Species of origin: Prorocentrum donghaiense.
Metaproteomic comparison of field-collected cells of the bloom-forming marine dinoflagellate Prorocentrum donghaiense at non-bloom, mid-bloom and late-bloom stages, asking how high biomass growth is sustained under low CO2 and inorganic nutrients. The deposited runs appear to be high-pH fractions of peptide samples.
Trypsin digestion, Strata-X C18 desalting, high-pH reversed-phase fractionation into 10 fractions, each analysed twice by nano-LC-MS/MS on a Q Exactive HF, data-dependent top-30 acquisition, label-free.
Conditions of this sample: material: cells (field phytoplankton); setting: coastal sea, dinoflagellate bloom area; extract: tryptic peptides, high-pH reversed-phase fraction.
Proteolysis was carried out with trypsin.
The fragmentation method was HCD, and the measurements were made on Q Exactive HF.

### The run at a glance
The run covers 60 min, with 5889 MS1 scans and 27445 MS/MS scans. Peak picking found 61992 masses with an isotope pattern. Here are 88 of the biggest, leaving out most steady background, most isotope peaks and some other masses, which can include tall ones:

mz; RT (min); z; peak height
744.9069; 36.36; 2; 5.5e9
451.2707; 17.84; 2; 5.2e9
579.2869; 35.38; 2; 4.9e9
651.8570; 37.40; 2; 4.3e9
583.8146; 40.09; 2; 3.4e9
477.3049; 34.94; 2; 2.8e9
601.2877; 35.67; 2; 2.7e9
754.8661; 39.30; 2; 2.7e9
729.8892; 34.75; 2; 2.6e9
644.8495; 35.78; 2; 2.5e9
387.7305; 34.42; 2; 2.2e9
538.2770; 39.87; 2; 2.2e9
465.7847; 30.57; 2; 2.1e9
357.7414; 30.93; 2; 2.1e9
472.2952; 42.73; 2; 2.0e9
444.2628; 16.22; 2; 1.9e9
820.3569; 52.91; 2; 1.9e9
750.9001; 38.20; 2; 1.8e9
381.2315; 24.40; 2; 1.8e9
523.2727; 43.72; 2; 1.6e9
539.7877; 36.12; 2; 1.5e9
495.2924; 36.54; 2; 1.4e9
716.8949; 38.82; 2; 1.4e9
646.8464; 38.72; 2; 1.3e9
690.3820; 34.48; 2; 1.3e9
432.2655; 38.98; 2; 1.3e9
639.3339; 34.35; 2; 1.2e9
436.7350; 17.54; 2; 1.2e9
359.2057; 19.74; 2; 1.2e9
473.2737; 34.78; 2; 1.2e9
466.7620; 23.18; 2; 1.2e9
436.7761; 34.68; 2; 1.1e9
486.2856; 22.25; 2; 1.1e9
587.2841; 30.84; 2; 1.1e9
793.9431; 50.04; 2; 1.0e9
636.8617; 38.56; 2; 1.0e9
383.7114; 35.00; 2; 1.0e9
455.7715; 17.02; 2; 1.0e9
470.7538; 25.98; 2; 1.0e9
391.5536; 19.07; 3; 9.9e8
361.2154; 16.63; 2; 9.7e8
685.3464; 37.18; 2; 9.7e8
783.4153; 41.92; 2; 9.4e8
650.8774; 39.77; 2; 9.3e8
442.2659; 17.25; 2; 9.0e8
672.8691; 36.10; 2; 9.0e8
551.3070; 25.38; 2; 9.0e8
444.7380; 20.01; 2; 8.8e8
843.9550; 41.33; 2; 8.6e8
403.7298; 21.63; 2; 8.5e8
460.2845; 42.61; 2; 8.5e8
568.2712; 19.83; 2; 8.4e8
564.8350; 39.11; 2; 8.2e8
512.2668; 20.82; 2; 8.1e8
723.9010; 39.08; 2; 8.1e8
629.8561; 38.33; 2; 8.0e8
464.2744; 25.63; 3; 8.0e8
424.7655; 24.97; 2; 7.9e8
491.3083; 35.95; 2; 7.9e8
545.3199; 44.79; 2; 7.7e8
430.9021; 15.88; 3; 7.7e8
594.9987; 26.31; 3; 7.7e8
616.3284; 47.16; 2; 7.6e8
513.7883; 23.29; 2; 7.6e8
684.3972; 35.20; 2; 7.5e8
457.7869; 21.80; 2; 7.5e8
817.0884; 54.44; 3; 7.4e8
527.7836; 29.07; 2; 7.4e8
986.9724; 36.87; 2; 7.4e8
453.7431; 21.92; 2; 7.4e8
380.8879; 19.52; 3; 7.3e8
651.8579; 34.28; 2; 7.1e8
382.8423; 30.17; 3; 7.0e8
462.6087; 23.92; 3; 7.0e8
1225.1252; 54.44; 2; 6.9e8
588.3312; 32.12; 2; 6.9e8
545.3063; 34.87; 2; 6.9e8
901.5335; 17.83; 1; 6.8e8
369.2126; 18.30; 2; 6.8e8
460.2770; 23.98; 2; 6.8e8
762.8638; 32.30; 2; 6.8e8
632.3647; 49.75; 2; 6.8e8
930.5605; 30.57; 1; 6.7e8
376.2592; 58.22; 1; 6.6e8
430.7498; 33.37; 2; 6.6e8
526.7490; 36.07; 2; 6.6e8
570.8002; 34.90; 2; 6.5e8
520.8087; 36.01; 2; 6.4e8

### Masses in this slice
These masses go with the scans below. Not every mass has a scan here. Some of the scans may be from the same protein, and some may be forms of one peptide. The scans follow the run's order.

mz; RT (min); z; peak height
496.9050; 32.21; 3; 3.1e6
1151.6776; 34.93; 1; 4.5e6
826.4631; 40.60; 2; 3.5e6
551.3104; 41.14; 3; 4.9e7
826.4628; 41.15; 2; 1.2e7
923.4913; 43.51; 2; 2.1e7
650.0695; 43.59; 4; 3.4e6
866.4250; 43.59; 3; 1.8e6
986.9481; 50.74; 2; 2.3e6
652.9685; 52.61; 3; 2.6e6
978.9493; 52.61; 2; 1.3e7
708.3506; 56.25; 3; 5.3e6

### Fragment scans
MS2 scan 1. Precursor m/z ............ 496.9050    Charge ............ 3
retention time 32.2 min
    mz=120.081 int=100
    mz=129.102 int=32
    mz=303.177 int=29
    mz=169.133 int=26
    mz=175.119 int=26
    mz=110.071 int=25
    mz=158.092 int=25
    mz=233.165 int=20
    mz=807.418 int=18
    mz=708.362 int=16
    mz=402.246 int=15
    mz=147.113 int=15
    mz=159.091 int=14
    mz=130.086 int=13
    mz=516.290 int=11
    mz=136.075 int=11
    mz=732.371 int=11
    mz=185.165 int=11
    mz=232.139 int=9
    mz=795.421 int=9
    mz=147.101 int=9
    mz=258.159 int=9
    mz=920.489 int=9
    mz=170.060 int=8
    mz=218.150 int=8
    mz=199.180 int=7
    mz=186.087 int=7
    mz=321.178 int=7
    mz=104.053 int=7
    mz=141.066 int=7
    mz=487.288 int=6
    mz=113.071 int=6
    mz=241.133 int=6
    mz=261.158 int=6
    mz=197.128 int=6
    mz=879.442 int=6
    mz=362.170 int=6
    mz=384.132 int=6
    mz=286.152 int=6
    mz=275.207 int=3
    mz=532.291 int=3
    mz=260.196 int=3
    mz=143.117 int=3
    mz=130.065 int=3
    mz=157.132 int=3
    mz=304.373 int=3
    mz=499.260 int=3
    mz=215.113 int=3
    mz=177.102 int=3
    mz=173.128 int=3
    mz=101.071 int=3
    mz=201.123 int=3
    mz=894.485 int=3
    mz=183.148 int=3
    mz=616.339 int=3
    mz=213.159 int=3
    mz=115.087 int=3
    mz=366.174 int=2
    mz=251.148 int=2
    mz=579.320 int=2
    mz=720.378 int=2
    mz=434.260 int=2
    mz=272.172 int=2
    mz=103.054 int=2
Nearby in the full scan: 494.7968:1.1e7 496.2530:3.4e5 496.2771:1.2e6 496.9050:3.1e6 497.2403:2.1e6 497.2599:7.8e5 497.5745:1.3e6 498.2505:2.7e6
Possible sequences:
1. NAMDHLSGFNVAGR [almost certain]
Peak assignments:
    mz=120.081 int=100 (Imm-F)
    mz=129.102 int=32 (?)
    mz=303.177 int=29 (y(3)+)
    mz=169.133 int=26 (?)
    mz=175.119 int=26 (y(1)+)
    mz=110.071 int=25 (Imm-H)
    mz=158.092 int=25 (a(2)+)
    mz=233.165 int=20 (?)
    mz=807.418 int=18 (y(8)+)
    mz=708.362 int=16 (?)
    mz=402.246 int=15 (y(4)+)
    mz=147.113 int=15 (?)
    mz=159.091 int=14 (?)
    mz=130.086 int=13 (?)
    mz=516.290 int=11 (y(5)+)
    mz=136.075 int=11 (?)
    mz=732.371 int=11 (?)
    mz=185.165 int=11 (?)
    mz=232.139 int=9 (y(2)+)
    mz=795.421 int=9 (?)
    mz=147.101 int=9 (?)
    mz=258.159 int=9 (?)
    mz=920.489 int=9 (y(9)+)
    mz=170.060 int=8 (?)
    mz=218.150 int=8 (?)
    mz=199.180 int=7 (?)
    mz=186.087 int=7 (b(2)+)
    mz=321.178 int=7 (?)
    mz=104.053 int=7 (Imm-M)
    mz=141.066 int=7 (?)
    mz=487.288 int=6 (?)
    mz=113.071 int=6 (?)
    mz=241.133 int=6 (?)
    mz=261.158 int=6 (?)
    mz=197.128 int=6 (?)
    mz=879.442 int=6 (?)
    mz=362.170 int=6 (?)
    mz=384.132 int=6 (int MDH)
    mz=286.152 int=6 (y(3)-NH3+)
    mz=275.207 int=3 (?)
    mz=532.291 int=3 (?)
    mz=260.196 int=3 (?)
    mz=143.117 int=3 (?)
    mz=130.065 int=3 (?)
    mz=157.132 int=3 (?)
    mz=304.373 int=3 (?)
    mz=499.260 int=3 (y(5)-NH3+)
    mz=215.113 int=3 (y(2)-NH3+)
    mz=177.102 int=3 (?)
    mz=173.128 int=3 (int LS-CO)
    mz=101.071 int=3 (?)
    mz=201.123 int=3 (int LS)
    mz=894.485 int=3 (?)
    mz=183.148 int=3 (?)
    mz=616.339 int=3 (?)
    mz=213.159 int=3 (?)
    mz=115.087 int=3 (?)
    mz=366.174 int=2 (int DHL)
    mz=251.148 int=2 (int HL)
    mz=579.320 int=2 (?)
    mz=720.378 int=2 (y(7)+)
    mz=434.260 int=2 (?)
    mz=272.172 int=2 (?)
    mz=103.054 int=2 (?)

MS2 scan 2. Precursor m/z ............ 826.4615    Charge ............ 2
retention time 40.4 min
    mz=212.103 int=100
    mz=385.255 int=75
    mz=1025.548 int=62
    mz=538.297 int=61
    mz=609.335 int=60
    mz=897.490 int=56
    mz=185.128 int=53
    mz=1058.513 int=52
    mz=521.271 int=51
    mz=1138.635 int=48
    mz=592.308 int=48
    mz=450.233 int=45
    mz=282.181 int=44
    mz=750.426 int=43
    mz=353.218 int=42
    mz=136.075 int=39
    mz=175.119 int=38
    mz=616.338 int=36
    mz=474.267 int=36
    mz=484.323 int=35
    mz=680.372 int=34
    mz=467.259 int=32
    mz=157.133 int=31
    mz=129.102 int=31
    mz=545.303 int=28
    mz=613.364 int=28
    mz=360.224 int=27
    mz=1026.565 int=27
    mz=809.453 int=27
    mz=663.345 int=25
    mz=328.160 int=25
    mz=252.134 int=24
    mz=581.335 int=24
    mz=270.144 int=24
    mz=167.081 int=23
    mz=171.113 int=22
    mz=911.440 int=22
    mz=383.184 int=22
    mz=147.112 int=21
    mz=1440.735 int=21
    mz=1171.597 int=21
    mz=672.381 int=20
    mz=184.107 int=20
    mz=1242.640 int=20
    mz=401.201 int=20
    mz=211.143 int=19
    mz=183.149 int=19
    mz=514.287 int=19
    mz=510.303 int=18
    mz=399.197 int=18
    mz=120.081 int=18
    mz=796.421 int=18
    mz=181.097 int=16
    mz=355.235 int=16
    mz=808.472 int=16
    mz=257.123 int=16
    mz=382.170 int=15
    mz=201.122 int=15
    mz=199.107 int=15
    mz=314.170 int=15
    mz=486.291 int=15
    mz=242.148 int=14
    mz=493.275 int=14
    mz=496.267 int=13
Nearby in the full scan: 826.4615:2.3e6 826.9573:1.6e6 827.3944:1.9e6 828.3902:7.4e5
Possible sequences:
1. IAESLLQFHEVPLR [almost certain]
Peak assignments:
    mz=212.103 int=100 (?)
    mz=385.255 int=75 (y(3)+)
    mz=1025.548 int=62 (y(8)+)
    mz=538.297 int=61 (?)
    mz=609.335 int=60 (?)
    mz=897.490 int=56 (y(7)+)
    mz=185.128 int=53 (b(2)+)
    mz=1058.513 int=52 (?)
    mz=521.271 int=51 (?)
    mz=1138.635 int=48 (y(9)+)
    mz=592.308 int=48 (?)
    mz=450.233 int=45 (?)
    mz=282.181 int=44 (?)
    mz=750.426 int=43 (y(6)+)
    mz=353.218 int=42 (?)
    mz=136.075 int=39 (?)
    mz=175.119 int=38 (y(1)+)
    mz=616.338 int=36 (?)
    mz=474.267 int=36 (?)
    mz=484.323 int=35 (y(4)+)
    mz=680.372 int=34 (?)
    mz=467.259 int=32 (?)
    mz=157.133 int=31 (a(2)+)
    mz=129.102 int=31 (?)
    mz=545.303 int=28 (?)
    mz=613.364 int=28 (y(5)+)
    mz=360.224 int=27 (?)
    mz=1026.565 int=27 (?)
    mz=809.453 int=27 (?)
    mz=663.345 int=25 (?)
    mz=328.160 int=25 (?)
    mz=252.134 int=24 (?)
    mz=581.335 int=24 (?)
    mz=270.144 int=24 (?)
    mz=167.081 int=23 (?)
    mz=171.113 int=22 (?)
    mz=911.440 int=22 (?)
    mz=383.184 int=22 (?)
    mz=147.112 int=21 (?)
    mz=1440.735 int=21 (?)
    mz=1171.597 int=21 (?)
    mz=672.381 int=20 (?)
    mz=184.107 int=20 (?)
    mz=1242.640 int=20 (?)
    mz=401.201 int=20 (b(4)+)
    mz=211.143 int=19 (?)
    mz=183.149 int=19 (?)
    mz=514.287 int=19 (b(5)+)
    mz=510.303 int=18 (?)
    mz=399.197 int=18 (?)
    mz=120.081 int=18 (Imm-F)
    mz=796.421 int=18 (?)
    mz=181.097 int=16 (?)
    mz=355.235 int=16 (int LLQ)
    mz=808.472 int=16 (?)
    mz=257.123 int=16 (?)
    mz=382.170 int=15 (?)
    mz=201.122 int=15 (?)
    mz=199.107 int=15 (?)
    mz=314.170 int=15 (b(3)+)
    mz=486.291 int=15 (a(5)+)
    mz=242.148 int=14 (?)
    mz=493.275 int=14 (?)
    mz=496.267 int=13 (?)

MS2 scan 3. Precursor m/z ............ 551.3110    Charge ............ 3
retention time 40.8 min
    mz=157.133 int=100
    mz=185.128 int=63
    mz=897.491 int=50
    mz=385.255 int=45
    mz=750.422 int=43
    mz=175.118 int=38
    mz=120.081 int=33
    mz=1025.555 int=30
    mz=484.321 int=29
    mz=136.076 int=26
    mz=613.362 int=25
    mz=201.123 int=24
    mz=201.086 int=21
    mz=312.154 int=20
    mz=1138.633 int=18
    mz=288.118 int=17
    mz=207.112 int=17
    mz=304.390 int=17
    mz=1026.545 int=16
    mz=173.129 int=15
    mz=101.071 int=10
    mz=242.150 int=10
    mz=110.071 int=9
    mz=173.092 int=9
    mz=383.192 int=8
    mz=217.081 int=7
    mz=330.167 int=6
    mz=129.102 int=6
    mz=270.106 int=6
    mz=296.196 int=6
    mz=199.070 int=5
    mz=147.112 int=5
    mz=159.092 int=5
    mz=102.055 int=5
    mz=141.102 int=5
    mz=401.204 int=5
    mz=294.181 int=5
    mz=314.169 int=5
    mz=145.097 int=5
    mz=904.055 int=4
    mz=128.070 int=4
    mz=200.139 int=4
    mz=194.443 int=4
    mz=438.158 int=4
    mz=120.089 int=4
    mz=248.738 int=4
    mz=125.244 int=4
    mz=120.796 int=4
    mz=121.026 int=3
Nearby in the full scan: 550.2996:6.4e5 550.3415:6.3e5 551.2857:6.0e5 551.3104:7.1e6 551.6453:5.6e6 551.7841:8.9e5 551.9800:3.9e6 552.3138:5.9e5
Same neutral mass as scan 2, in a different charge state and at about the same time. Shared peaks include scan 2's y(1)+, y(3)+, y(4)+, y(5)+, y(6)+, y(7)+, y(8)+ and y(9)+.
Possible sequences:
1. IAESLLQFHEVPLR [almost certain]
Peak assignments:
    mz=157.133 int=100 (a(2)+)
    mz=185.128 int=63 (b(2)+)
    mz=897.491 int=50 (y(7)+)
    mz=385.255 int=45 (y(3)+)
    mz=750.422 int=43 (y(6)+)
    mz=175.118 int=38 (y(1)+)
    mz=120.081 int=33 (Imm-F)
    mz=1025.555 int=30 (y(8)+)
    mz=484.321 int=29 (y(4)+)
    mz=136.076 int=26 (?)
    mz=613.362 int=25 (y(5)+)
    mz=201.123 int=24 (int SL)
    mz=201.086 int=21 (int AE)
    mz=312.154 int=20 (int ESL-H2O)
    mz=1138.633 int=18 (y(9)+)
    mz=288.118 int=17 (int AES)
    mz=207.112 int=17 (?)
    mz=304.390 int=17 (?)
    mz=1026.545 int=16 (?)
    mz=173.129 int=15 (int SL-CO)
    mz=101.071 int=10 (Imm-Q)
    mz=242.150 int=10 (int LQ)
    mz=110.071 int=9 (Imm-H)
    mz=173.092 int=9 (int AE-CO)
    mz=383.192 int=8 (b(4)-H2O+)
    mz=217.081 int=7 (int ES)
    mz=330.167 int=6 (int ESL)
    mz=129.102 int=6 (?)
    mz=270.106 int=6 (int AES-H2O)
    mz=296.196 int=6 (?)
    mz=199.070 int=5 (int ES-H2O)
    mz=147.112 int=5 (?)
    mz=159.092 int=5 (?)
    mz=102.055 int=5 (Imm-E)
    mz=141.102 int=5 (?)
    mz=401.204 int=5 (b(4)+)
    mz=294.181 int=5 (?)
    mz=314.169 int=5 (b(3)+)
    mz=145.097 int=5 (?)
    mz=904.055 int=4 (?)
    mz=128.070 int=4 (?)
    mz=200.139 int=4 (?)
    mz=194.443 int=4 (?)
    mz=438.158 int=4 (?)
    mz=120.089 int=4 (?)
    mz=248.738 int=4 (?)
    mz=125.244 int=4 (?)
    mz=120.796 int=4 (?)
    mz=121.026 int=3 (?)

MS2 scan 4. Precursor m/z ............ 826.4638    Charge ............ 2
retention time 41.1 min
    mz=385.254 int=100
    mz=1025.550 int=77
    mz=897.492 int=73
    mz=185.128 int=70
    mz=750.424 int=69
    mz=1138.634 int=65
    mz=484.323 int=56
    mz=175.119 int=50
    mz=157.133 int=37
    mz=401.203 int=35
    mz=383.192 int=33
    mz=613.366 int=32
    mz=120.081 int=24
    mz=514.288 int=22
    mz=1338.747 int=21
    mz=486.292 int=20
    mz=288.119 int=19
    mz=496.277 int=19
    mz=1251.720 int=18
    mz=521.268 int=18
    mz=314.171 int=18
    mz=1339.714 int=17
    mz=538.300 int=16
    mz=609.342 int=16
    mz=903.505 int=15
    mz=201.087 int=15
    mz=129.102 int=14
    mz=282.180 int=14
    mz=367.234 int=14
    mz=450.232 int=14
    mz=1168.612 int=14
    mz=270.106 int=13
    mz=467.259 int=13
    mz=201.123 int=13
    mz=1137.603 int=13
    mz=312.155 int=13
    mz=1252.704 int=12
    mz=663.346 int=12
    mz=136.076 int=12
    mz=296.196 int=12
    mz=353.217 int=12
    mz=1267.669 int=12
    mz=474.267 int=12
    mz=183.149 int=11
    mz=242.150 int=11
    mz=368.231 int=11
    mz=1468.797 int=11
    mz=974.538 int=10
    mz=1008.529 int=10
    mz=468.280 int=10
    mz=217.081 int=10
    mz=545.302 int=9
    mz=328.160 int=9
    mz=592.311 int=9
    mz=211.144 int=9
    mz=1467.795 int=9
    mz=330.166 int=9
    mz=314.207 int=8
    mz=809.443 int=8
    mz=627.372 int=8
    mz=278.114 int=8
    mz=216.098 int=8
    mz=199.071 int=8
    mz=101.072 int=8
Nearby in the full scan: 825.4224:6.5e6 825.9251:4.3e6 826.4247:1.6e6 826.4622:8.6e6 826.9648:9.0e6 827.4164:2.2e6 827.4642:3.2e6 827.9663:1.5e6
The same neutral mass as scan 3, in a different charge state and at about the same time. Shared peaks include that scan's y(1)+, y(3)+, y(4)+, y(5)+, y(6)+, y(7)+, y(8)+ and y(9)+.
Possible sequences:
1. IAESLLQFHEVPLR [almost certain]
Peak assignments:
    mz=385.254 int=100 (y(3)+)
    mz=1025.550 int=77 (y(8)+)
    mz=897.492 int=73 (y(7)+)
    mz=185.128 int=70 (b(2)+)
    mz=750.424 int=69 (y(6)+)
    mz=1138.634 int=65 (y(9)+)
    mz=484.323 int=56 (y(4)+)
    mz=175.119 int=50 (y(1)+)
    mz=157.133 int=37 (a(2)+)
    mz=401.203 int=35 (b(4)+)
    mz=383.192 int=33 (b(4)-H2O+)
    mz=613.366 int=32 (y(5)+)
    mz=120.081 int=24 (Imm-F)
    mz=514.288 int=22 (b(5)+)
    mz=1338.747 int=21 (y(11)+)
    mz=486.292 int=20 (a(5)+)
    mz=288.119 int=19 (int AES)
    mz=496.277 int=19 (b(5)-H2O+)
    mz=1251.720 int=18 (y(10)+)
    mz=521.268 int=18 (?)
    mz=314.171 int=18 (b(3)+)
    mz=1339.714 int=17 (?)
    mz=538.300 int=16 (?)
    mz=609.342 int=16 (?)
    mz=903.505 int=15 (?)
    mz=201.087 int=15 (int AE)
    mz=129.102 int=14 (?)
    mz=282.180 int=14 (?)
    mz=367.234 int=14 (?)
    mz=450.232 int=14 (?)
    mz=1168.612 int=14 (?)
    mz=270.106 int=13 (int AES-H2O)
    mz=467.259 int=13 (?)
    mz=201.123 int=13 (int SL)
    mz=1137.603 int=13 (?)
    mz=312.155 int=13 (int ESL-H2O)
    mz=1252.704 int=12 (?)
    mz=663.346 int=12 (?)
    mz=136.076 int=12 (?)
    mz=296.196 int=12 (int SLL-H2O)
    mz=353.217 int=12 (?)
    mz=1267.669 int=12 (b(11)+)
    mz=474.267 int=12 (?)
    mz=183.149 int=11 (int PL-CO)
    mz=242.150 int=11 (int LQ)
    mz=368.231 int=11 (y(3)-NH3+)
    mz=1468.797 int=11 (y(12)+ isotope)
    mz=974.538 int=10 (?)
    mz=1008.529 int=10 (y(8)-NH3+)
    mz=468.280 int=10 (?)
    mz=217.081 int=10 (int ES)
    mz=545.302 int=9 (?)
    mz=328.160 int=9 (?)
    mz=592.311 int=9 (?)
    mz=211.144 int=9 (int PL)
    mz=1467.795 int=9 (y(12)+)
    mz=330.166 int=9 (int ESL)
    mz=314.207 int=8 (int SLL)
    mz=809.443 int=8 (?)
    mz=627.372 int=8 (b(6)+)
    mz=278.114 int=8 (?)
    mz=216.098 int=8 (?)
    mz=199.071 int=8 (int ES-H2O)
    mz=101.072 int=8 (Imm-Q)

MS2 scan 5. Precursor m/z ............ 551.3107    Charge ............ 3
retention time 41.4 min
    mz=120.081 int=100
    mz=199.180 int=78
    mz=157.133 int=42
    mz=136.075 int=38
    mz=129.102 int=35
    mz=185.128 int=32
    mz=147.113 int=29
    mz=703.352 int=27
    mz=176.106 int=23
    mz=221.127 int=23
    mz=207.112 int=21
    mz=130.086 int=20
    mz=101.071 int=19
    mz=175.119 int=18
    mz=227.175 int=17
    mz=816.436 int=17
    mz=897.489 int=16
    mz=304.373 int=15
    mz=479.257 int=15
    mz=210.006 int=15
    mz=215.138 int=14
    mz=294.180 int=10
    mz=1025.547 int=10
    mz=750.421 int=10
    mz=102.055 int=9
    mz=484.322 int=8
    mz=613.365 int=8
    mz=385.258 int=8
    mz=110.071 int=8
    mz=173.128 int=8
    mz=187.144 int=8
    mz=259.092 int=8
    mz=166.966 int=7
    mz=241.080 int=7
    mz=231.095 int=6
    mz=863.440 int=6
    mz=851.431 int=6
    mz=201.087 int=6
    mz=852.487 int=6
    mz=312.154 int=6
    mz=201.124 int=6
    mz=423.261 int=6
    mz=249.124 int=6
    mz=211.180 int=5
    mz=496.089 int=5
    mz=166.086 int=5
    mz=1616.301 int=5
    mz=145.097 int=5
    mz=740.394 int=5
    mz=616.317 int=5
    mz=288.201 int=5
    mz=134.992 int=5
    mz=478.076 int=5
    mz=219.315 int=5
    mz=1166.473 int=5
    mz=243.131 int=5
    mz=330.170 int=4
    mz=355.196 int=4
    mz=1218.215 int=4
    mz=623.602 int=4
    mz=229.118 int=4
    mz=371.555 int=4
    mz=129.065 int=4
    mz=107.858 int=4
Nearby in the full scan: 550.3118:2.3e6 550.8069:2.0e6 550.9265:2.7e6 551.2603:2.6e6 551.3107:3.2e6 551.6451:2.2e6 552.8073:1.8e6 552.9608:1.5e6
Same precursor as scan 3. The peaks in common include that scan's b(2)+, y(1)+, y(3)+, y(4)+, y(5)+, y(6)+, y(7)+ and y(8)+.
Possible sequences:
1. IAESLLQFHEVPLR [almost certain]
Peak assignments:
    mz=120.081 int=100 (Imm-F)
    mz=199.180 int=78 (?)
    mz=157.133 int=42 (a(2)+)
    mz=136.075 int=38 (?)
    mz=129.102 int=35 (?)
    mz=185.128 int=32 (b(2)+)
    mz=147.113 int=29 (?)
    mz=703.352 int=27 (?)
    mz=176.106 int=23 (?)
    mz=221.127 int=23 (?)
    mz=207.112 int=21 (?)
    mz=130.086 int=20 (?)
    mz=101.071 int=19 (Imm-Q)
    mz=175.119 int=18 (y(1)+)
    mz=227.175 int=17 (?)
    mz=816.436 int=17 (?)
    mz=897.489 int=16 (y(7)+)
    mz=304.373 int=15 (?)
    mz=479.257 int=15 (?)
    mz=210.006 int=15 (?)
    mz=215.138 int=14 (?)
    mz=294.180 int=10 (?)
    mz=1025.547 int=10 (y(8)+)
    mz=750.421 int=10 (y(6)+)
    mz=102.055 int=9 (Imm-E)
    mz=484.322 int=8 (y(4)+)
    mz=613.365 int=8 (y(5)+)
    mz=385.258 int=8 (y(3)+)
    mz=110.071 int=8 (Imm-H)
    mz=173.128 int=8 (?)
    mz=187.144 int=8 (?)
    mz=259.092 int=8 (?)
    mz=166.966 int=7 (?)
    mz=241.080 int=7 (?)
    mz=231.095 int=6 (?)
    mz=863.440 int=6 (?)
    mz=851.431 int=6 (?)
    mz=201.087 int=6 (?)
    mz=852.487 int=6 (?)
    mz=312.154 int=6 (?)
    mz=201.124 int=6 (?)
    mz=423.261 int=6 (?)
    mz=249.124 int=6 (?)
    mz=211.180 int=5 (?)
    mz=496.089 int=5 (?)
    mz=166.086 int=5 (?)
    mz=1616.301 int=5 (?)
    mz=145.097 int=5 (?)
    mz=740.394 int=5 (?)
    mz=616.317 int=5 (?)
    mz=288.201 int=5 (y(2)+)
    mz=134.992 int=5 (?)
    mz=478.076 int=5 (?)
    mz=219.315 int=5 (?)
    mz=1166.473 int=5 (?)
    mz=243.131 int=5 (?)
    mz=330.170 int=4 (?)
    mz=355.196 int=4 (?)
    mz=1218.215 int=4 (?)
    mz=623.602 int=4 (?)
    mz=229.118 int=4 (?)
    mz=371.555 int=4 (?)
    mz=129.065 int=4 (?)
    mz=107.858 int=4 (?)

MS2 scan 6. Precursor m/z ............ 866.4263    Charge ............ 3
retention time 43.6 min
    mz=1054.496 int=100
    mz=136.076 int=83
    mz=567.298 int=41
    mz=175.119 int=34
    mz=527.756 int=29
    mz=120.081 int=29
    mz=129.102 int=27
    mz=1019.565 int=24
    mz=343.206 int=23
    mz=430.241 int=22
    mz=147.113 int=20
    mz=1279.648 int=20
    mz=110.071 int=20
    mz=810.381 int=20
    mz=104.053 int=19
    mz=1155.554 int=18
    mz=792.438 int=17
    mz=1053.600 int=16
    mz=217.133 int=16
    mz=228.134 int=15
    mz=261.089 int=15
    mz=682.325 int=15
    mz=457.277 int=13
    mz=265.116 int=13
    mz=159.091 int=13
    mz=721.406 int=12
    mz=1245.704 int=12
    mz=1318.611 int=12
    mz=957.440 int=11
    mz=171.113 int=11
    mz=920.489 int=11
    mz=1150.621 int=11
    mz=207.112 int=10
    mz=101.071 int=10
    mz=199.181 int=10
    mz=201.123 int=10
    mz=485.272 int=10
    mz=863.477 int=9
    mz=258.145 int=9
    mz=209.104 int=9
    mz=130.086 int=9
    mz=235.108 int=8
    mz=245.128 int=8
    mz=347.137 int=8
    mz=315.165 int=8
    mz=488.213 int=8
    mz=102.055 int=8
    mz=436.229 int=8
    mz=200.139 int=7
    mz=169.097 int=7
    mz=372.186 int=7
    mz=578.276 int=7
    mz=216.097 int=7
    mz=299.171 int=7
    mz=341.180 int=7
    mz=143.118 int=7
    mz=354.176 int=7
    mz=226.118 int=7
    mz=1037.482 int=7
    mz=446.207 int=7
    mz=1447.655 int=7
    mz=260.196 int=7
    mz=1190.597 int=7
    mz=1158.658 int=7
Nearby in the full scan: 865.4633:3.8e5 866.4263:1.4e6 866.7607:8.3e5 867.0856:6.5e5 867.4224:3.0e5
Possible sequences:
1. GGLSGIVHAAGVMEYTPFQDHSPAR [almost certain]
Peak assignments:
    mz=1054.496 int=100 (y(9)+)
    mz=136.076 int=83 (Imm-Y)
    mz=567.298 int=41 (y(5)+)
    mz=175.119 int=34 (y(1)+)
    mz=527.756 int=29 (y(9)++)
    mz=120.081 int=29 (Imm-F)
    mz=129.102 int=27 (?)
    mz=1019.565 int=24 (b(12)+)
    mz=343.206 int=23 (y(3)+)
    mz=430.241 int=22 (y(4)+)
    mz=147.113 int=20 (?)
    mz=1279.648 int=20 (b(14)+)
    mz=110.071 int=20 (Imm-H)
    mz=810.381 int=20 (y(7)+)
    mz=104.053 int=19 (Imm-M)
    mz=1155.554 int=18 (y(10)+)
    mz=792.438 int=17 (b(9)+)
    mz=1053.600 int=16 (?)
    mz=217.133 int=16 (int PF-CO)
    mz=228.134 int=15 (b(3)+)
    mz=261.089 int=15 (int ME)
    mz=682.325 int=15 (y(6)+)
    mz=457.277 int=13 (a(6)+)
    mz=265.116 int=13 (int YT)
    mz=159.091 int=13 (?)
    mz=721.406 int=12 (b(8)+)
    mz=1245.704 int=12 (?)
    mz=1318.611 int=12 (y(11)+)
    mz=957.440 int=11 (y(8)+)
    mz=171.113 int=11 (int GL)
    mz=920.489 int=11 (b(11)+)
    mz=1150.621 int=11 (b(13)+)
    mz=207.112 int=10 (y(4)-NH3++)
    mz=101.071 int=10 (Imm-Q)
    mz=199.181 int=10 (?)
    mz=201.123 int=10 (int LS)
    mz=485.272 int=10 (b(6)+)
    mz=863.477 int=9 (b(10)+)
    mz=258.145 int=9 (int GLS)
    mz=209.104 int=9 (int HA)
    mz=130.086 int=9 (?)
    mz=235.108 int=8 (?)
    mz=245.128 int=8 (int PF)
    mz=347.137 int=8 (?)
    mz=315.165 int=8 (b(4)+)
    mz=488.213 int=8 (int PFQD)
    mz=102.055 int=8 (Imm-E)
    mz=436.229 int=8 (?)
    mz=200.139 int=7 (a(3)+)
    mz=169.097 int=7 (int PA)
    mz=372.186 int=7 (b(5)+)
    mz=578.276 int=7 (y(10)++)
    mz=216.097 int=7 (?)
    mz=299.171 int=7 (int AAGV)
    mz=341.180 int=7 (?)
    mz=143.118 int=7 (int GL-CO)
    mz=354.176 int=7 (b(5)-H2O+)
    mz=226.118 int=7 (?)
    mz=1037.482 int=7 (y(9)-NH3+)
    mz=446.207 int=7 (?)
    mz=1447.655 int=7 (y(12)+)
    mz=260.196 int=7 (?)
    mz=1190.597 int=7 (?)
    mz=1158.658 int=7 (?)

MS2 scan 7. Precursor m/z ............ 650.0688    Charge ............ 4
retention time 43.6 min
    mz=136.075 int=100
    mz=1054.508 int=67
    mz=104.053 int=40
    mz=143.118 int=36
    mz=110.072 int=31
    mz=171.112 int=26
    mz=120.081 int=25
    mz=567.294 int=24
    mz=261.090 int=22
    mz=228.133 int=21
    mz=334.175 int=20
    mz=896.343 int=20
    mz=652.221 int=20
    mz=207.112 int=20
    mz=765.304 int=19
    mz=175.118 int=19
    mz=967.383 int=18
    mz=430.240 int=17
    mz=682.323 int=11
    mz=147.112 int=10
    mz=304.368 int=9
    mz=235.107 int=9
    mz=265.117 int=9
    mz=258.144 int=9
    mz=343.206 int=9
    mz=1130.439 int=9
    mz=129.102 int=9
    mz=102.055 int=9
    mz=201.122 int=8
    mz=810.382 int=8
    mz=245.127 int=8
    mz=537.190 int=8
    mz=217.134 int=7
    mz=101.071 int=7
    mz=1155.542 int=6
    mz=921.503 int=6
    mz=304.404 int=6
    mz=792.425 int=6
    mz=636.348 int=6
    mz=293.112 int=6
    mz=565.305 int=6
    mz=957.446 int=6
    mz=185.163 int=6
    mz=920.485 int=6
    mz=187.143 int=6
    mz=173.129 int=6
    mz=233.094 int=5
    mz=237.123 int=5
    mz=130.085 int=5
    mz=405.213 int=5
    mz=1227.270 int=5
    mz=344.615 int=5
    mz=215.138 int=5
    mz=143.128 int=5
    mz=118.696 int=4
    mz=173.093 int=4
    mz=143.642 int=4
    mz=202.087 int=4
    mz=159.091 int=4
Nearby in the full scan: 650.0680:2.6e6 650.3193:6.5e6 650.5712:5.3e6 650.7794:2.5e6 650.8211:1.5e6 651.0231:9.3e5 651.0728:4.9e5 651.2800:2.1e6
Same neutral mass as scan 6, at another charge and at about the same time. Shared peaks include scan 6's y(3)+, y(4)+, y(5)+, y(6)+, y(7)+, y(8)+, y(9)+ and y(10)+.
Possible sequences:
1. GGLSGIVHAAGVMEYTPFQDHSPAR [almost certain]
Peak assignments:
    mz=136.075 int=100 (Imm-Y)
    mz=1054.508 int=67 (y(9)+)
    mz=104.053 int=40 (Imm-M)
    mz=143.118 int=36 (int GL-CO)
    mz=110.072 int=31 (Imm-H)
    mz=171.112 int=26 (int GL)
    mz=120.081 int=25 (Imm-F)
    mz=567.294 int=24 (y(5)+)
    mz=261.090 int=22 (int ME)
    mz=228.133 int=21 (b(3)+)
    mz=334.175 int=20 (?)
    mz=896.343 int=20 (?)
    mz=652.221 int=20 (?)
    mz=207.112 int=20 (y(4)-NH3++)
    mz=765.304 int=19 (?)
    mz=175.118 int=19 (y(1)+)
    mz=967.383 int=18 (?)
    mz=430.240 int=17 (y(4)+)
    mz=682.323 int=11 (y(6)+)
    mz=147.112 int=10 (?)
    mz=304.368 int=9 (?)
    mz=235.107 int=9 (?)
    mz=265.117 int=9 (int YT)
    mz=258.144 int=9 (int GLS)
    mz=343.206 int=9 (y(3)+)
    mz=1130.439 int=9 (?)
    mz=129.102 int=9 (?)
    mz=102.055 int=9 (Imm-E)
    mz=201.122 int=8 (int LS)
    mz=810.382 int=8 (y(7)+)
    mz=245.127 int=8 (int PF)
    mz=537.190 int=8 (?)
    mz=217.134 int=7 (int PF-CO)
    mz=101.071 int=7 (Imm-Q)
    mz=1155.542 int=6 (y(10)+)
    mz=921.503 int=6 (?)
    mz=304.404 int=6 (?)
    mz=792.425 int=6 (b(9)+)
    mz=636.348 int=6 (?)
    mz=293.112 int=6 (int EY)
    mz=565.305 int=6 (?)
    mz=957.446 int=6 (y(8)+)
    mz=185.163 int=6 (?)
    mz=920.485 int=6 (b(11)+)
    mz=187.143 int=6 (?)
    mz=173.129 int=6 (int LS-CO)
    mz=233.094 int=5 (int ME-CO)
    mz=237.123 int=5 (int YT-CO)
    mz=130.085 int=5 (?)
    mz=405.213 int=5 (?)
    mz=1227.270 int=5 (?)
    mz=344.615 int=5 (?)
    mz=215.138 int=5 (?)
    mz=143.128 int=5 (?)
    mz=118.696 int=4 (?)
    mz=173.093 int=4 (?)
    mz=143.642 int=4 (?)
    mz=202.087 int=4 (?)
    mz=159.091 int=4 (?)

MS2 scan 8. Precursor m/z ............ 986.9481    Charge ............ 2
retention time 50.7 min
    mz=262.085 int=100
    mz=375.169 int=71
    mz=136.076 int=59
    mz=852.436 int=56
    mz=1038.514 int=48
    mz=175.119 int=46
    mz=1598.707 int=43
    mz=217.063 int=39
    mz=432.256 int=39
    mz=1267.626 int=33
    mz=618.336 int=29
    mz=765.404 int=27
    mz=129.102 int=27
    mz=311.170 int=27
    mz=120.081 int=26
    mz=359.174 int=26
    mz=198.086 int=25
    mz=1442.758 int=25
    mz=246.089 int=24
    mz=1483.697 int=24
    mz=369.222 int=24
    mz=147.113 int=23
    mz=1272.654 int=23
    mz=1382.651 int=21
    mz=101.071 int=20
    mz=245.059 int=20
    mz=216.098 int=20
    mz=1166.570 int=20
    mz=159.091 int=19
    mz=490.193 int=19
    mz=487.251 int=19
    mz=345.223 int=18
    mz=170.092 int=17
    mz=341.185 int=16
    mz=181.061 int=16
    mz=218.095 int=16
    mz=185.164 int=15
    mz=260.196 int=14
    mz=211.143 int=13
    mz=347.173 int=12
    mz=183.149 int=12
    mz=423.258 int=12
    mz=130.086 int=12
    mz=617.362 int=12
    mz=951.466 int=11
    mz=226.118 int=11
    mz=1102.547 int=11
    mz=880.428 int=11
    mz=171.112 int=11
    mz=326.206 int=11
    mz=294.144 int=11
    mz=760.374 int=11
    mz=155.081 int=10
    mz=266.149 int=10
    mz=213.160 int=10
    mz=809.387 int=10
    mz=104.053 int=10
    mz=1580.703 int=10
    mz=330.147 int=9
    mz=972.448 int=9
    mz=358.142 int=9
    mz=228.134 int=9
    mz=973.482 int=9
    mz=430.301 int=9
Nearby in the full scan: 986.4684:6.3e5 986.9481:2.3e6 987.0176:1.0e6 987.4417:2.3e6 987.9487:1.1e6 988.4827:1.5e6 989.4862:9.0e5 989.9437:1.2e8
Possible sequences:
1. M[+15.9949]NIDTDTQWAYWSGIR [almost certain]
Peak assignments:
    mz=262.085 int=100 (b(2)+)
    mz=375.169 int=71 (b(3)+)
    mz=136.076 int=59 (Imm-Y)
    mz=852.436 int=56 (y(7)+)
    mz=1038.514 int=48 (y(8)+)
    mz=175.119 int=46 (y(1)+)
    mz=1598.707 int=43 (y(13)+)
    mz=217.063 int=39 (?)
    mz=432.256 int=39 (y(4)+)
    mz=1267.626 int=33 (y(10)+)
    mz=618.336 int=29 (y(5)+)
    mz=765.404 int=27 (?)
    mz=129.102 int=27 (?)
    mz=311.170 int=27 (b(3)-CH4SO+)
    mz=120.081 int=26 (?)
    mz=359.174 int=26 (?)
    mz=198.086 int=25 (b(2)-CH4SO+)
    mz=1442.758 int=25 (?)
    mz=246.089 int=24 (?)
    mz=1483.697 int=24 (y(12)+)
    mz=369.222 int=24 (?)
    mz=147.113 int=23 (?)
    mz=1272.654 int=23 (?)
    mz=1382.651 int=21 (y(11)+)
    mz=101.071 int=20 (Imm-Q)
    mz=245.059 int=20 (b(2)-NH3+)
    mz=216.098 int=20 (?)
    mz=1166.570 int=20 (y(9)+)
    mz=159.091 int=19 (Imm-W)
    mz=490.193 int=19 (b(4)+)
    mz=487.251 int=19 (?)
    mz=345.223 int=18 (y(3)+)
    mz=170.092 int=17 (?)
    mz=341.185 int=16 (?)
    mz=181.061 int=16 (?)
    mz=218.095 int=16 (?)
    mz=185.164 int=15 (?)
    mz=260.196 int=14 (?)
    mz=211.143 int=13 (?)
    mz=347.173 int=12 (a(3)+)
    mz=183.149 int=12 (?)
    mz=423.258 int=12 (?)
    mz=130.086 int=12 (?)
    mz=617.362 int=12 (?)
    mz=951.466 int=11 (?)
    mz=226.118 int=11 (?)
    mz=1102.547 int=11 (?)
    mz=880.428 int=11 (?)
    mz=171.112 int=11 (int GI)
    mz=326.206 int=11 (?)
    mz=294.144 int=11 (?)
    mz=760.374 int=11 (?)
    mz=155.081 int=10 (?)
    mz=266.149 int=10 (?)
    mz=213.160 int=10 (?)
    mz=809.387 int=10 (?)
    mz=104.053 int=10 (Imm-M)
    mz=1580.703 int=10 (y(13)-H2O+)
    mz=330.147 int=9 (?)
    mz=972.448 int=9 (?)
    mz=358.142 int=9 (b(3)-NH3+)
    mz=228.134 int=9 (int NI)
    mz=973.482 int=9 (?)
    mz=430.301 int=9 (?)

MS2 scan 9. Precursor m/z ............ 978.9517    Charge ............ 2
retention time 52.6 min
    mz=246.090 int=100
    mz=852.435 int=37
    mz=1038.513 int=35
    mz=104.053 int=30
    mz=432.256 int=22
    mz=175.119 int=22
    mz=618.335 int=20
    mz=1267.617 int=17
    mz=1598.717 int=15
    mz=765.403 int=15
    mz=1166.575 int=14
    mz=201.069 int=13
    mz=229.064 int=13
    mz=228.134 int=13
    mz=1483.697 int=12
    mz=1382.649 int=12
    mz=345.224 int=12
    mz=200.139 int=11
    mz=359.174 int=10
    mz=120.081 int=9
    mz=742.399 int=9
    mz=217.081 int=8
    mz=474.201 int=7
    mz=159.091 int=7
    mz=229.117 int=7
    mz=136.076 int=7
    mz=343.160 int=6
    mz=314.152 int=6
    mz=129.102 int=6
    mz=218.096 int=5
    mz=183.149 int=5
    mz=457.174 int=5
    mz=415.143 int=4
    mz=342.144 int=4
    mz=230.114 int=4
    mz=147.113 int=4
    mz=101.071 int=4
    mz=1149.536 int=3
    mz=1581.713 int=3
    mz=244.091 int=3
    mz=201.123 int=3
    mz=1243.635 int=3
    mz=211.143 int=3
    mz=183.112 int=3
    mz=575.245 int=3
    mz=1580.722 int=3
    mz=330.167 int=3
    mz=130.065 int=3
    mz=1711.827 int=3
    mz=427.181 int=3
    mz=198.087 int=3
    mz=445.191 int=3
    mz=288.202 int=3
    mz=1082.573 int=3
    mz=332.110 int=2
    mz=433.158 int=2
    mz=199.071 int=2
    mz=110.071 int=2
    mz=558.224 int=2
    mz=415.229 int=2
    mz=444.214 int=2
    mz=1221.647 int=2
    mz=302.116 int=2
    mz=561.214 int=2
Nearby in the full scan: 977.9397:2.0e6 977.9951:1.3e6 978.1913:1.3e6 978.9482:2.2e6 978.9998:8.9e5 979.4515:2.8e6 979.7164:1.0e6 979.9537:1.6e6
Against scan 8, the neutral mass is about 15.99 Da lighter. The peaks in common include that scan's y(5)+, y(7)+, y(8)+, y(9)+, y(10)+, y(11)+, y(12)+ and y(13)+. Moved by the same mass: that scan's b(2)+ to 246.09, b(3)+ to 359.17, b(4)+ to 474.20.
Possible sequences:
1. MNIDTDTQWAYWSGIR [almost certain]
Peak assignments:
    mz=246.090 int=100 (b(2)+)
    mz=852.435 int=37 (y(7)+)
    mz=1038.513 int=35 (y(8)+)
    mz=104.053 int=30 (Imm-M)
    mz=432.256 int=22 (y(4)+)
    mz=175.119 int=22 (y(1)+)
    mz=618.335 int=20 (y(5)+)
    mz=1267.617 int=17 (y(10)+)
    mz=1598.717 int=15 (y(13)+)
    mz=765.403 int=15 (?)
    mz=1166.575 int=14 (y(9)+)
    mz=201.069 int=13 (?)
    mz=229.064 int=13 (b(2)-NH3+)
    mz=228.134 int=13 (int NI)
    mz=1483.697 int=12 (y(12)+)
    mz=1382.649 int=12 (y(11)+)
    mz=345.224 int=12 (y(3)+)
    mz=200.139 int=11 (int NI-CO)
    mz=359.174 int=10 (b(3)+)
    mz=120.081 int=9 (?)
    mz=742.399 int=9 (?)
    mz=217.081 int=8 (int DT)
    mz=474.201 int=7 (b(4)+)
    mz=159.091 int=7 (Imm-W)
    mz=229.117 int=7 (int ID)
    mz=136.076 int=7 (Imm-Y)
    mz=343.160 int=6 (int NID)
    mz=314.152 int=6 (?)
    mz=129.102 int=6 (?)
    mz=218.096 int=5 (a(2)+)
    mz=183.149 int=5 (?)
    mz=457.174 int=5 (b(4)-NH3+)
    mz=415.143 int=4 (?)
    mz=342.144 int=4 (b(3)-NH3+)
    mz=230.114 int=4 (int TQ)
    mz=147.113 int=4 (?)
    mz=101.071 int=4 (Imm-Q)
    mz=1149.536 int=3 (y(9)-NH3+)
    mz=1581.713 int=3 (y(13)-H2O+ isotope)
    mz=244.091 int=3 (?)
    mz=201.123 int=3 (int ID-CO)
    mz=1243.635 int=3 (?)
    mz=211.143 int=3 (?)
    mz=183.112 int=3 (?)
    mz=575.245 int=3 (b(5)+)
    mz=1580.722 int=3 (y(13)-H2O+)
    mz=330.167 int=3 (int IDT)
    mz=130.065 int=3 (?)
    mz=1711.827 int=3 (?)
    mz=427.181 int=3 (?)
    mz=198.087 int=3 (?)
    mz=445.191 int=3 (int IDTD)
    mz=288.202 int=3 (y(2)+)
    mz=1082.573 int=3 (?)
    mz=332.110 int=2 (int DTD)
    mz=433.158 int=2 (int DTDT)
    mz=199.071 int=2 (int DT-H2O)
    mz=110.071 int=2 (?)
    mz=558.224 int=2 (b(5)-NH3+)
    mz=415.229 int=2 (y(4)-NH3+)
    mz=444.214 int=2 (?)
    mz=1221.647 int=2 (?)
    mz=302.116 int=2 (?)
    mz=561.214 int=2 (?)

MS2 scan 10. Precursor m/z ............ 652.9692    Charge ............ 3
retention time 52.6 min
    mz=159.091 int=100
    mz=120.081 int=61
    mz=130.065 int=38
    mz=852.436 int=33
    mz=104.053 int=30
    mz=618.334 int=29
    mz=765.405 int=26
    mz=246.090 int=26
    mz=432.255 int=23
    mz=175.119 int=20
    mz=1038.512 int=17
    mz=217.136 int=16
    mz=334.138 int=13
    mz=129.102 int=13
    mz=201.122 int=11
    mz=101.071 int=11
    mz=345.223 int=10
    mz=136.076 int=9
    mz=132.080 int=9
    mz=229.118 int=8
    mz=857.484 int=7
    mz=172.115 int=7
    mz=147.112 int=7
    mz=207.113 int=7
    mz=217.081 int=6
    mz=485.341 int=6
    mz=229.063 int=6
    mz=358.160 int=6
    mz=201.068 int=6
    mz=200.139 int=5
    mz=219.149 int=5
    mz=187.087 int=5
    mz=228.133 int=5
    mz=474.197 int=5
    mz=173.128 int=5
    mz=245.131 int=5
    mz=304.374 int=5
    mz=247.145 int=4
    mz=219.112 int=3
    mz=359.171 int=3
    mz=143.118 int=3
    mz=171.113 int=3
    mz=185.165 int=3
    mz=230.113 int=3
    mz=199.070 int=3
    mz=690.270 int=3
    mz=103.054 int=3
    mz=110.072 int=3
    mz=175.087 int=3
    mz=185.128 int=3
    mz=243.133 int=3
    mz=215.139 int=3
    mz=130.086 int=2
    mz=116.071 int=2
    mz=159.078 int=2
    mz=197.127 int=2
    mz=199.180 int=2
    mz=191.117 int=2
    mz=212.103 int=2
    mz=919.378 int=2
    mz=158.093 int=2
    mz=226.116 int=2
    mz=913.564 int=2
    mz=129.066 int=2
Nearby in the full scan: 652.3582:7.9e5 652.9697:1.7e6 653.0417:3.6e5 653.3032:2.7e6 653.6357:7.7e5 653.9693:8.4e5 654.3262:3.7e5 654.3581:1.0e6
The same neutral mass as scan 9, at another charge and at about the same time. The peaks in common include that scan's b(3)+, b(4)+, y(1)+, y(3)+, y(4)+, y(5)+, y(7)+ and y(8)+.
Possible sequences:
1. MNIDTDTQWAYWSGIR [almost certain]
Peak assignments:
    mz=159.091 int=100 (Imm-W)
    mz=120.081 int=61 (?)
    mz=130.065 int=38 (?)
    mz=852.436 int=33 (y(7)+)
    mz=104.053 int=30 (Imm-M)
    mz=618.334 int=29 (y(5)+)
    mz=765.405 int=26 (?)
    mz=246.090 int=26 (b(2)+)
    mz=432.255 int=23 (y(4)+)
    mz=175.119 int=20 (y(1)+)
    mz=1038.512 int=17 (y(8)+)
    mz=217.136 int=16 (?)
    mz=334.138 int=13 (?)
    mz=129.102 int=13 (?)
    mz=201.122 int=11 (int ID-CO)
    mz=101.071 int=11 (Imm-Q)
    mz=345.223 int=10 (y(3)+)
    mz=136.076 int=9 (Imm-Y)
    mz=132.080 int=9 (?)
    mz=229.118 int=8 (int ID)
    mz=857.484 int=7 (?)
    mz=172.115 int=7 (?)
    mz=147.112 int=7 (?)
    mz=207.113 int=7 (?)
    mz=217.081 int=6 (int DT)
    mz=485.341 int=6 (?)
    mz=229.063 int=6 (b(2)-NH3+)
    mz=358.160 int=6 (?)
    mz=201.068 int=6 (?)
    mz=200.139 int=5 (int NI-CO)
    mz=219.149 int=5 (?)
    mz=187.087 int=5 (?)
    mz=228.133 int=5 (int NI)
    mz=474.197 int=5 (b(4)+)
    mz=173.128 int=5 (?)
    mz=245.131 int=5 (?)
    mz=304.374 int=5 (?)
    mz=247.145 int=4 (?)
    mz=219.112 int=3 (?)
    mz=359.171 int=3 (b(3)+)
    mz=143.118 int=3 (int GI-CO)
    mz=171.113 int=3 (int GI)
    mz=185.165 int=3 (?)
    mz=230.113 int=3 (int TQ)
    mz=199.070 int=3 (int DT-H2O)
    mz=690.270 int=3 (b(6)+)
    mz=103.054 int=3 (?)
    mz=110.072 int=3 (?)
    mz=175.087 int=3 (?)
    mz=185.128 int=3 (?)
    mz=243.133 int=3 (?)
    mz=215.139 int=3 (?)
    mz=130.086 int=2 (?)
    mz=116.071 int=2 (?)
    mz=159.078 int=2 (?)
    mz=197.127 int=2 (?)
    mz=199.180 int=2 (?)
    mz=191.117 int=2 (?)
    mz=212.103 int=2 (int TQ-H2O)
    mz=919.378 int=2 (b(8)+)
    mz=158.093 int=2 (y(1)-NH3+)
    mz=226.116 int=2 (?)
    mz=913.564 int=2 (?)
    mz=129.066 int=2 (?)

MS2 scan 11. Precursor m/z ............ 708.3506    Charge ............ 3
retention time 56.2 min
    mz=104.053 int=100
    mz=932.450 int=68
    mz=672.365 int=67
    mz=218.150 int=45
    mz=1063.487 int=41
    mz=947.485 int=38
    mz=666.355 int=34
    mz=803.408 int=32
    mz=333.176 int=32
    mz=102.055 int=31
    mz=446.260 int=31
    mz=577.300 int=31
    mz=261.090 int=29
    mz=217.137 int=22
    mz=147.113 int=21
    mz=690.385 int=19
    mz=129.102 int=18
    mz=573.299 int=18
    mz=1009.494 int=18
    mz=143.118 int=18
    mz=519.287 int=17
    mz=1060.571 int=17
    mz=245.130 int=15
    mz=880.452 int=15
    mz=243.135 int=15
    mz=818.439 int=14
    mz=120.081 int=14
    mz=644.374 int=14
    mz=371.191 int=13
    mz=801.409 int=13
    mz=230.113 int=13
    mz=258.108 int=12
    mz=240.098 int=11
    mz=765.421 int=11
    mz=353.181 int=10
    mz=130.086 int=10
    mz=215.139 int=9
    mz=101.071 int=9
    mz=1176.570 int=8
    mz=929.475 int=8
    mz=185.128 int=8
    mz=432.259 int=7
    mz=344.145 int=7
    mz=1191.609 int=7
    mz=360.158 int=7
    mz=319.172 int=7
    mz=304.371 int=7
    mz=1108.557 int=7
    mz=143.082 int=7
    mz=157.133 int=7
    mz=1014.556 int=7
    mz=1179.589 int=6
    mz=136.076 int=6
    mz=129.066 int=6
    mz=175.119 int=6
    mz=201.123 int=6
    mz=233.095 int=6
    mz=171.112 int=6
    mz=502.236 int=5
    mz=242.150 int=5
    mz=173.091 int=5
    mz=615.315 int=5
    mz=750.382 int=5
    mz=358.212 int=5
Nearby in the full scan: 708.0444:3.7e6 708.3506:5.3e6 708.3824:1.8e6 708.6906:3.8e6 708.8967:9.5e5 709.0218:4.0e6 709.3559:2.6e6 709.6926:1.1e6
Possible sequences:
1. K[+14.0157]SAASGGVMEMIEQIMLDAK [more likely than not]
Peak assignments:
    mz=104.053 int=100 (Imm-M)
    mz=932.450 int=68 (b(10)+)
    mz=672.365 int=67 (b(8)+)
    mz=218.150 int=45 (y(2)+)
    mz=1063.487 int=41 (b(11)+)
    mz=947.485 int=38 (y(8)+)
    mz=666.355 int=34 (?)
    mz=803.408 int=32 (b(9)+)
    mz=333.176 int=32 (y(3)+)
    mz=102.055 int=31 (Imm-E)
    mz=446.260 int=31 (y(4)+)
    mz=577.300 int=31 (y(5)+)
    mz=261.090 int=29 (int ME)
    mz=217.137 int=22 (int MI-CO)
    mz=147.113 int=21 (y(1)+)
    mz=690.385 int=19 (y(6)+)
    mz=129.102 int=18 (y(1)-H2O+)
    mz=573.299 int=18 (b(7)+)
    mz=1009.494 int=18 (?)
    mz=143.118 int=18 (?)
    mz=519.287 int=17 (?)
    mz=1060.571 int=17 (y(9)+)
    mz=245.130 int=15 (int MI)
    mz=880.452 int=15 (?)
    mz=243.135 int=15 (int IE)
    mz=818.439 int=14 (y(7)+)
    mz=120.081 int=14 (?)
    mz=644.374 int=14 (a(8)+)
    mz=371.191 int=13 (int IEQ)
    mz=801.409 int=13 (y(7)-NH3+)
    mz=230.113 int=13 (int SAA)
    mz=258.108 int=12 (int EQ)
    mz=240.098 int=11 (int EQ-H2O)
    mz=765.421 int=11 (?)
    mz=353.181 int=10 (int IEQ-H2O)
    mz=130.086 int=10 (y(1)-NH3+)
    mz=215.139 int=9 (int IE-CO)
    mz=101.071 int=9 (Imm-Q)
    mz=1176.570 int=8 (b(12)+)
    mz=929.475 int=8 (y(8)-H2O+)
    mz=185.128 int=8 (?)
    mz=432.259 int=7 (?)
    mz=344.145 int=7 (?)
    mz=1191.609 int=7 (y(10)+)
    mz=360.158 int=7 (int VME)
    mz=319.172 int=7 (?)
    mz=304.371 int=7 (?)
    mz=1108.557 int=7 (?)
    mz=143.082 int=7 (int AA)
    mz=157.133 int=7 (?)
    mz=1014.556 int=7 (?)
    mz=1179.589 int=6 (?)
    mz=136.076 int=6 (?)
    mz=129.066 int=6 (?)
    mz=175.119 int=6 (?)
    mz=201.123 int=6 (y(2)-NH3+)
    mz=233.095 int=6 (int ME-CO)
    mz=171.112 int=6 (?)
    mz=502.236 int=5 (int MIEQ)
    mz=242.150 int=5 (int QI)
    mz=173.091 int=5 (?)
    mz=615.315 int=5 (?)
    mz=750.382 int=5 (?)
    mz=358.212 int=5 (?)

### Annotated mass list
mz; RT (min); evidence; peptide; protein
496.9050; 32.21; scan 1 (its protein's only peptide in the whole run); NAMDHLSGFNVAGR; RRM domain-containing protein (A0ABN9XE54) (rests on one peptide)
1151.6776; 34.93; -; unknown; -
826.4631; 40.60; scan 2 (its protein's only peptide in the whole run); IAESLLQFHEVPLR; MPN domain-containing protein (A0ABN9XGP5) (rests on one peptide)
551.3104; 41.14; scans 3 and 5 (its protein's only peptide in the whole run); IAESLLQFHEVPLR; MPN domain-containing protein (A0ABN9XGP5) (rests on one peptide)
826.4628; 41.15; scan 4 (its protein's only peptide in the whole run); IAESLLQFHEVPLR; MPN domain-containing protein (A0ABN9XGP5) (rests on one peptide)
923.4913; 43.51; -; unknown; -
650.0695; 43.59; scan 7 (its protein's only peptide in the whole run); GGLSGIVHAAGVMEYTPFQDHSPAR; Ketoreductase (KR) domain-containing protein (A0ABN9REJ6) (rests on one peptide)
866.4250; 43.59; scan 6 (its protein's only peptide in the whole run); GGLSGIVHAAGVMEYTPFQDHSPAR; Ketoreductase (KR) domain-containing protein (A0ABN9REJ6) (rests on one peptide)
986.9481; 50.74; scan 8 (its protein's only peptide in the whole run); M[+15.9949]NIDTDTQWAYWSGIR; a variant or close relative of fructose-bisphosphate aldolase (A0ABN9QY44) (rests on one peptide)
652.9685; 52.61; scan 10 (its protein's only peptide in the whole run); MNIDTDTQWAYWSGIR; a variant or close relative of fructose-bisphosphate aldolase (A0ABN9QY44) (rests on one peptide)
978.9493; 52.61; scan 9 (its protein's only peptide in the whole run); MNIDTDTQWAYWSGIR; a variant or close relative of fructose-bisphosphate aldolase (A0ABN9QY44) (rests on one peptide)
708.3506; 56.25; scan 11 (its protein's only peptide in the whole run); K[+14.0157]SAASGGVMEMIEQIMLDAK (uncertain); Uncharacterized protein (A0ABN9X8A5), if the peptide is right (rests on one peptide)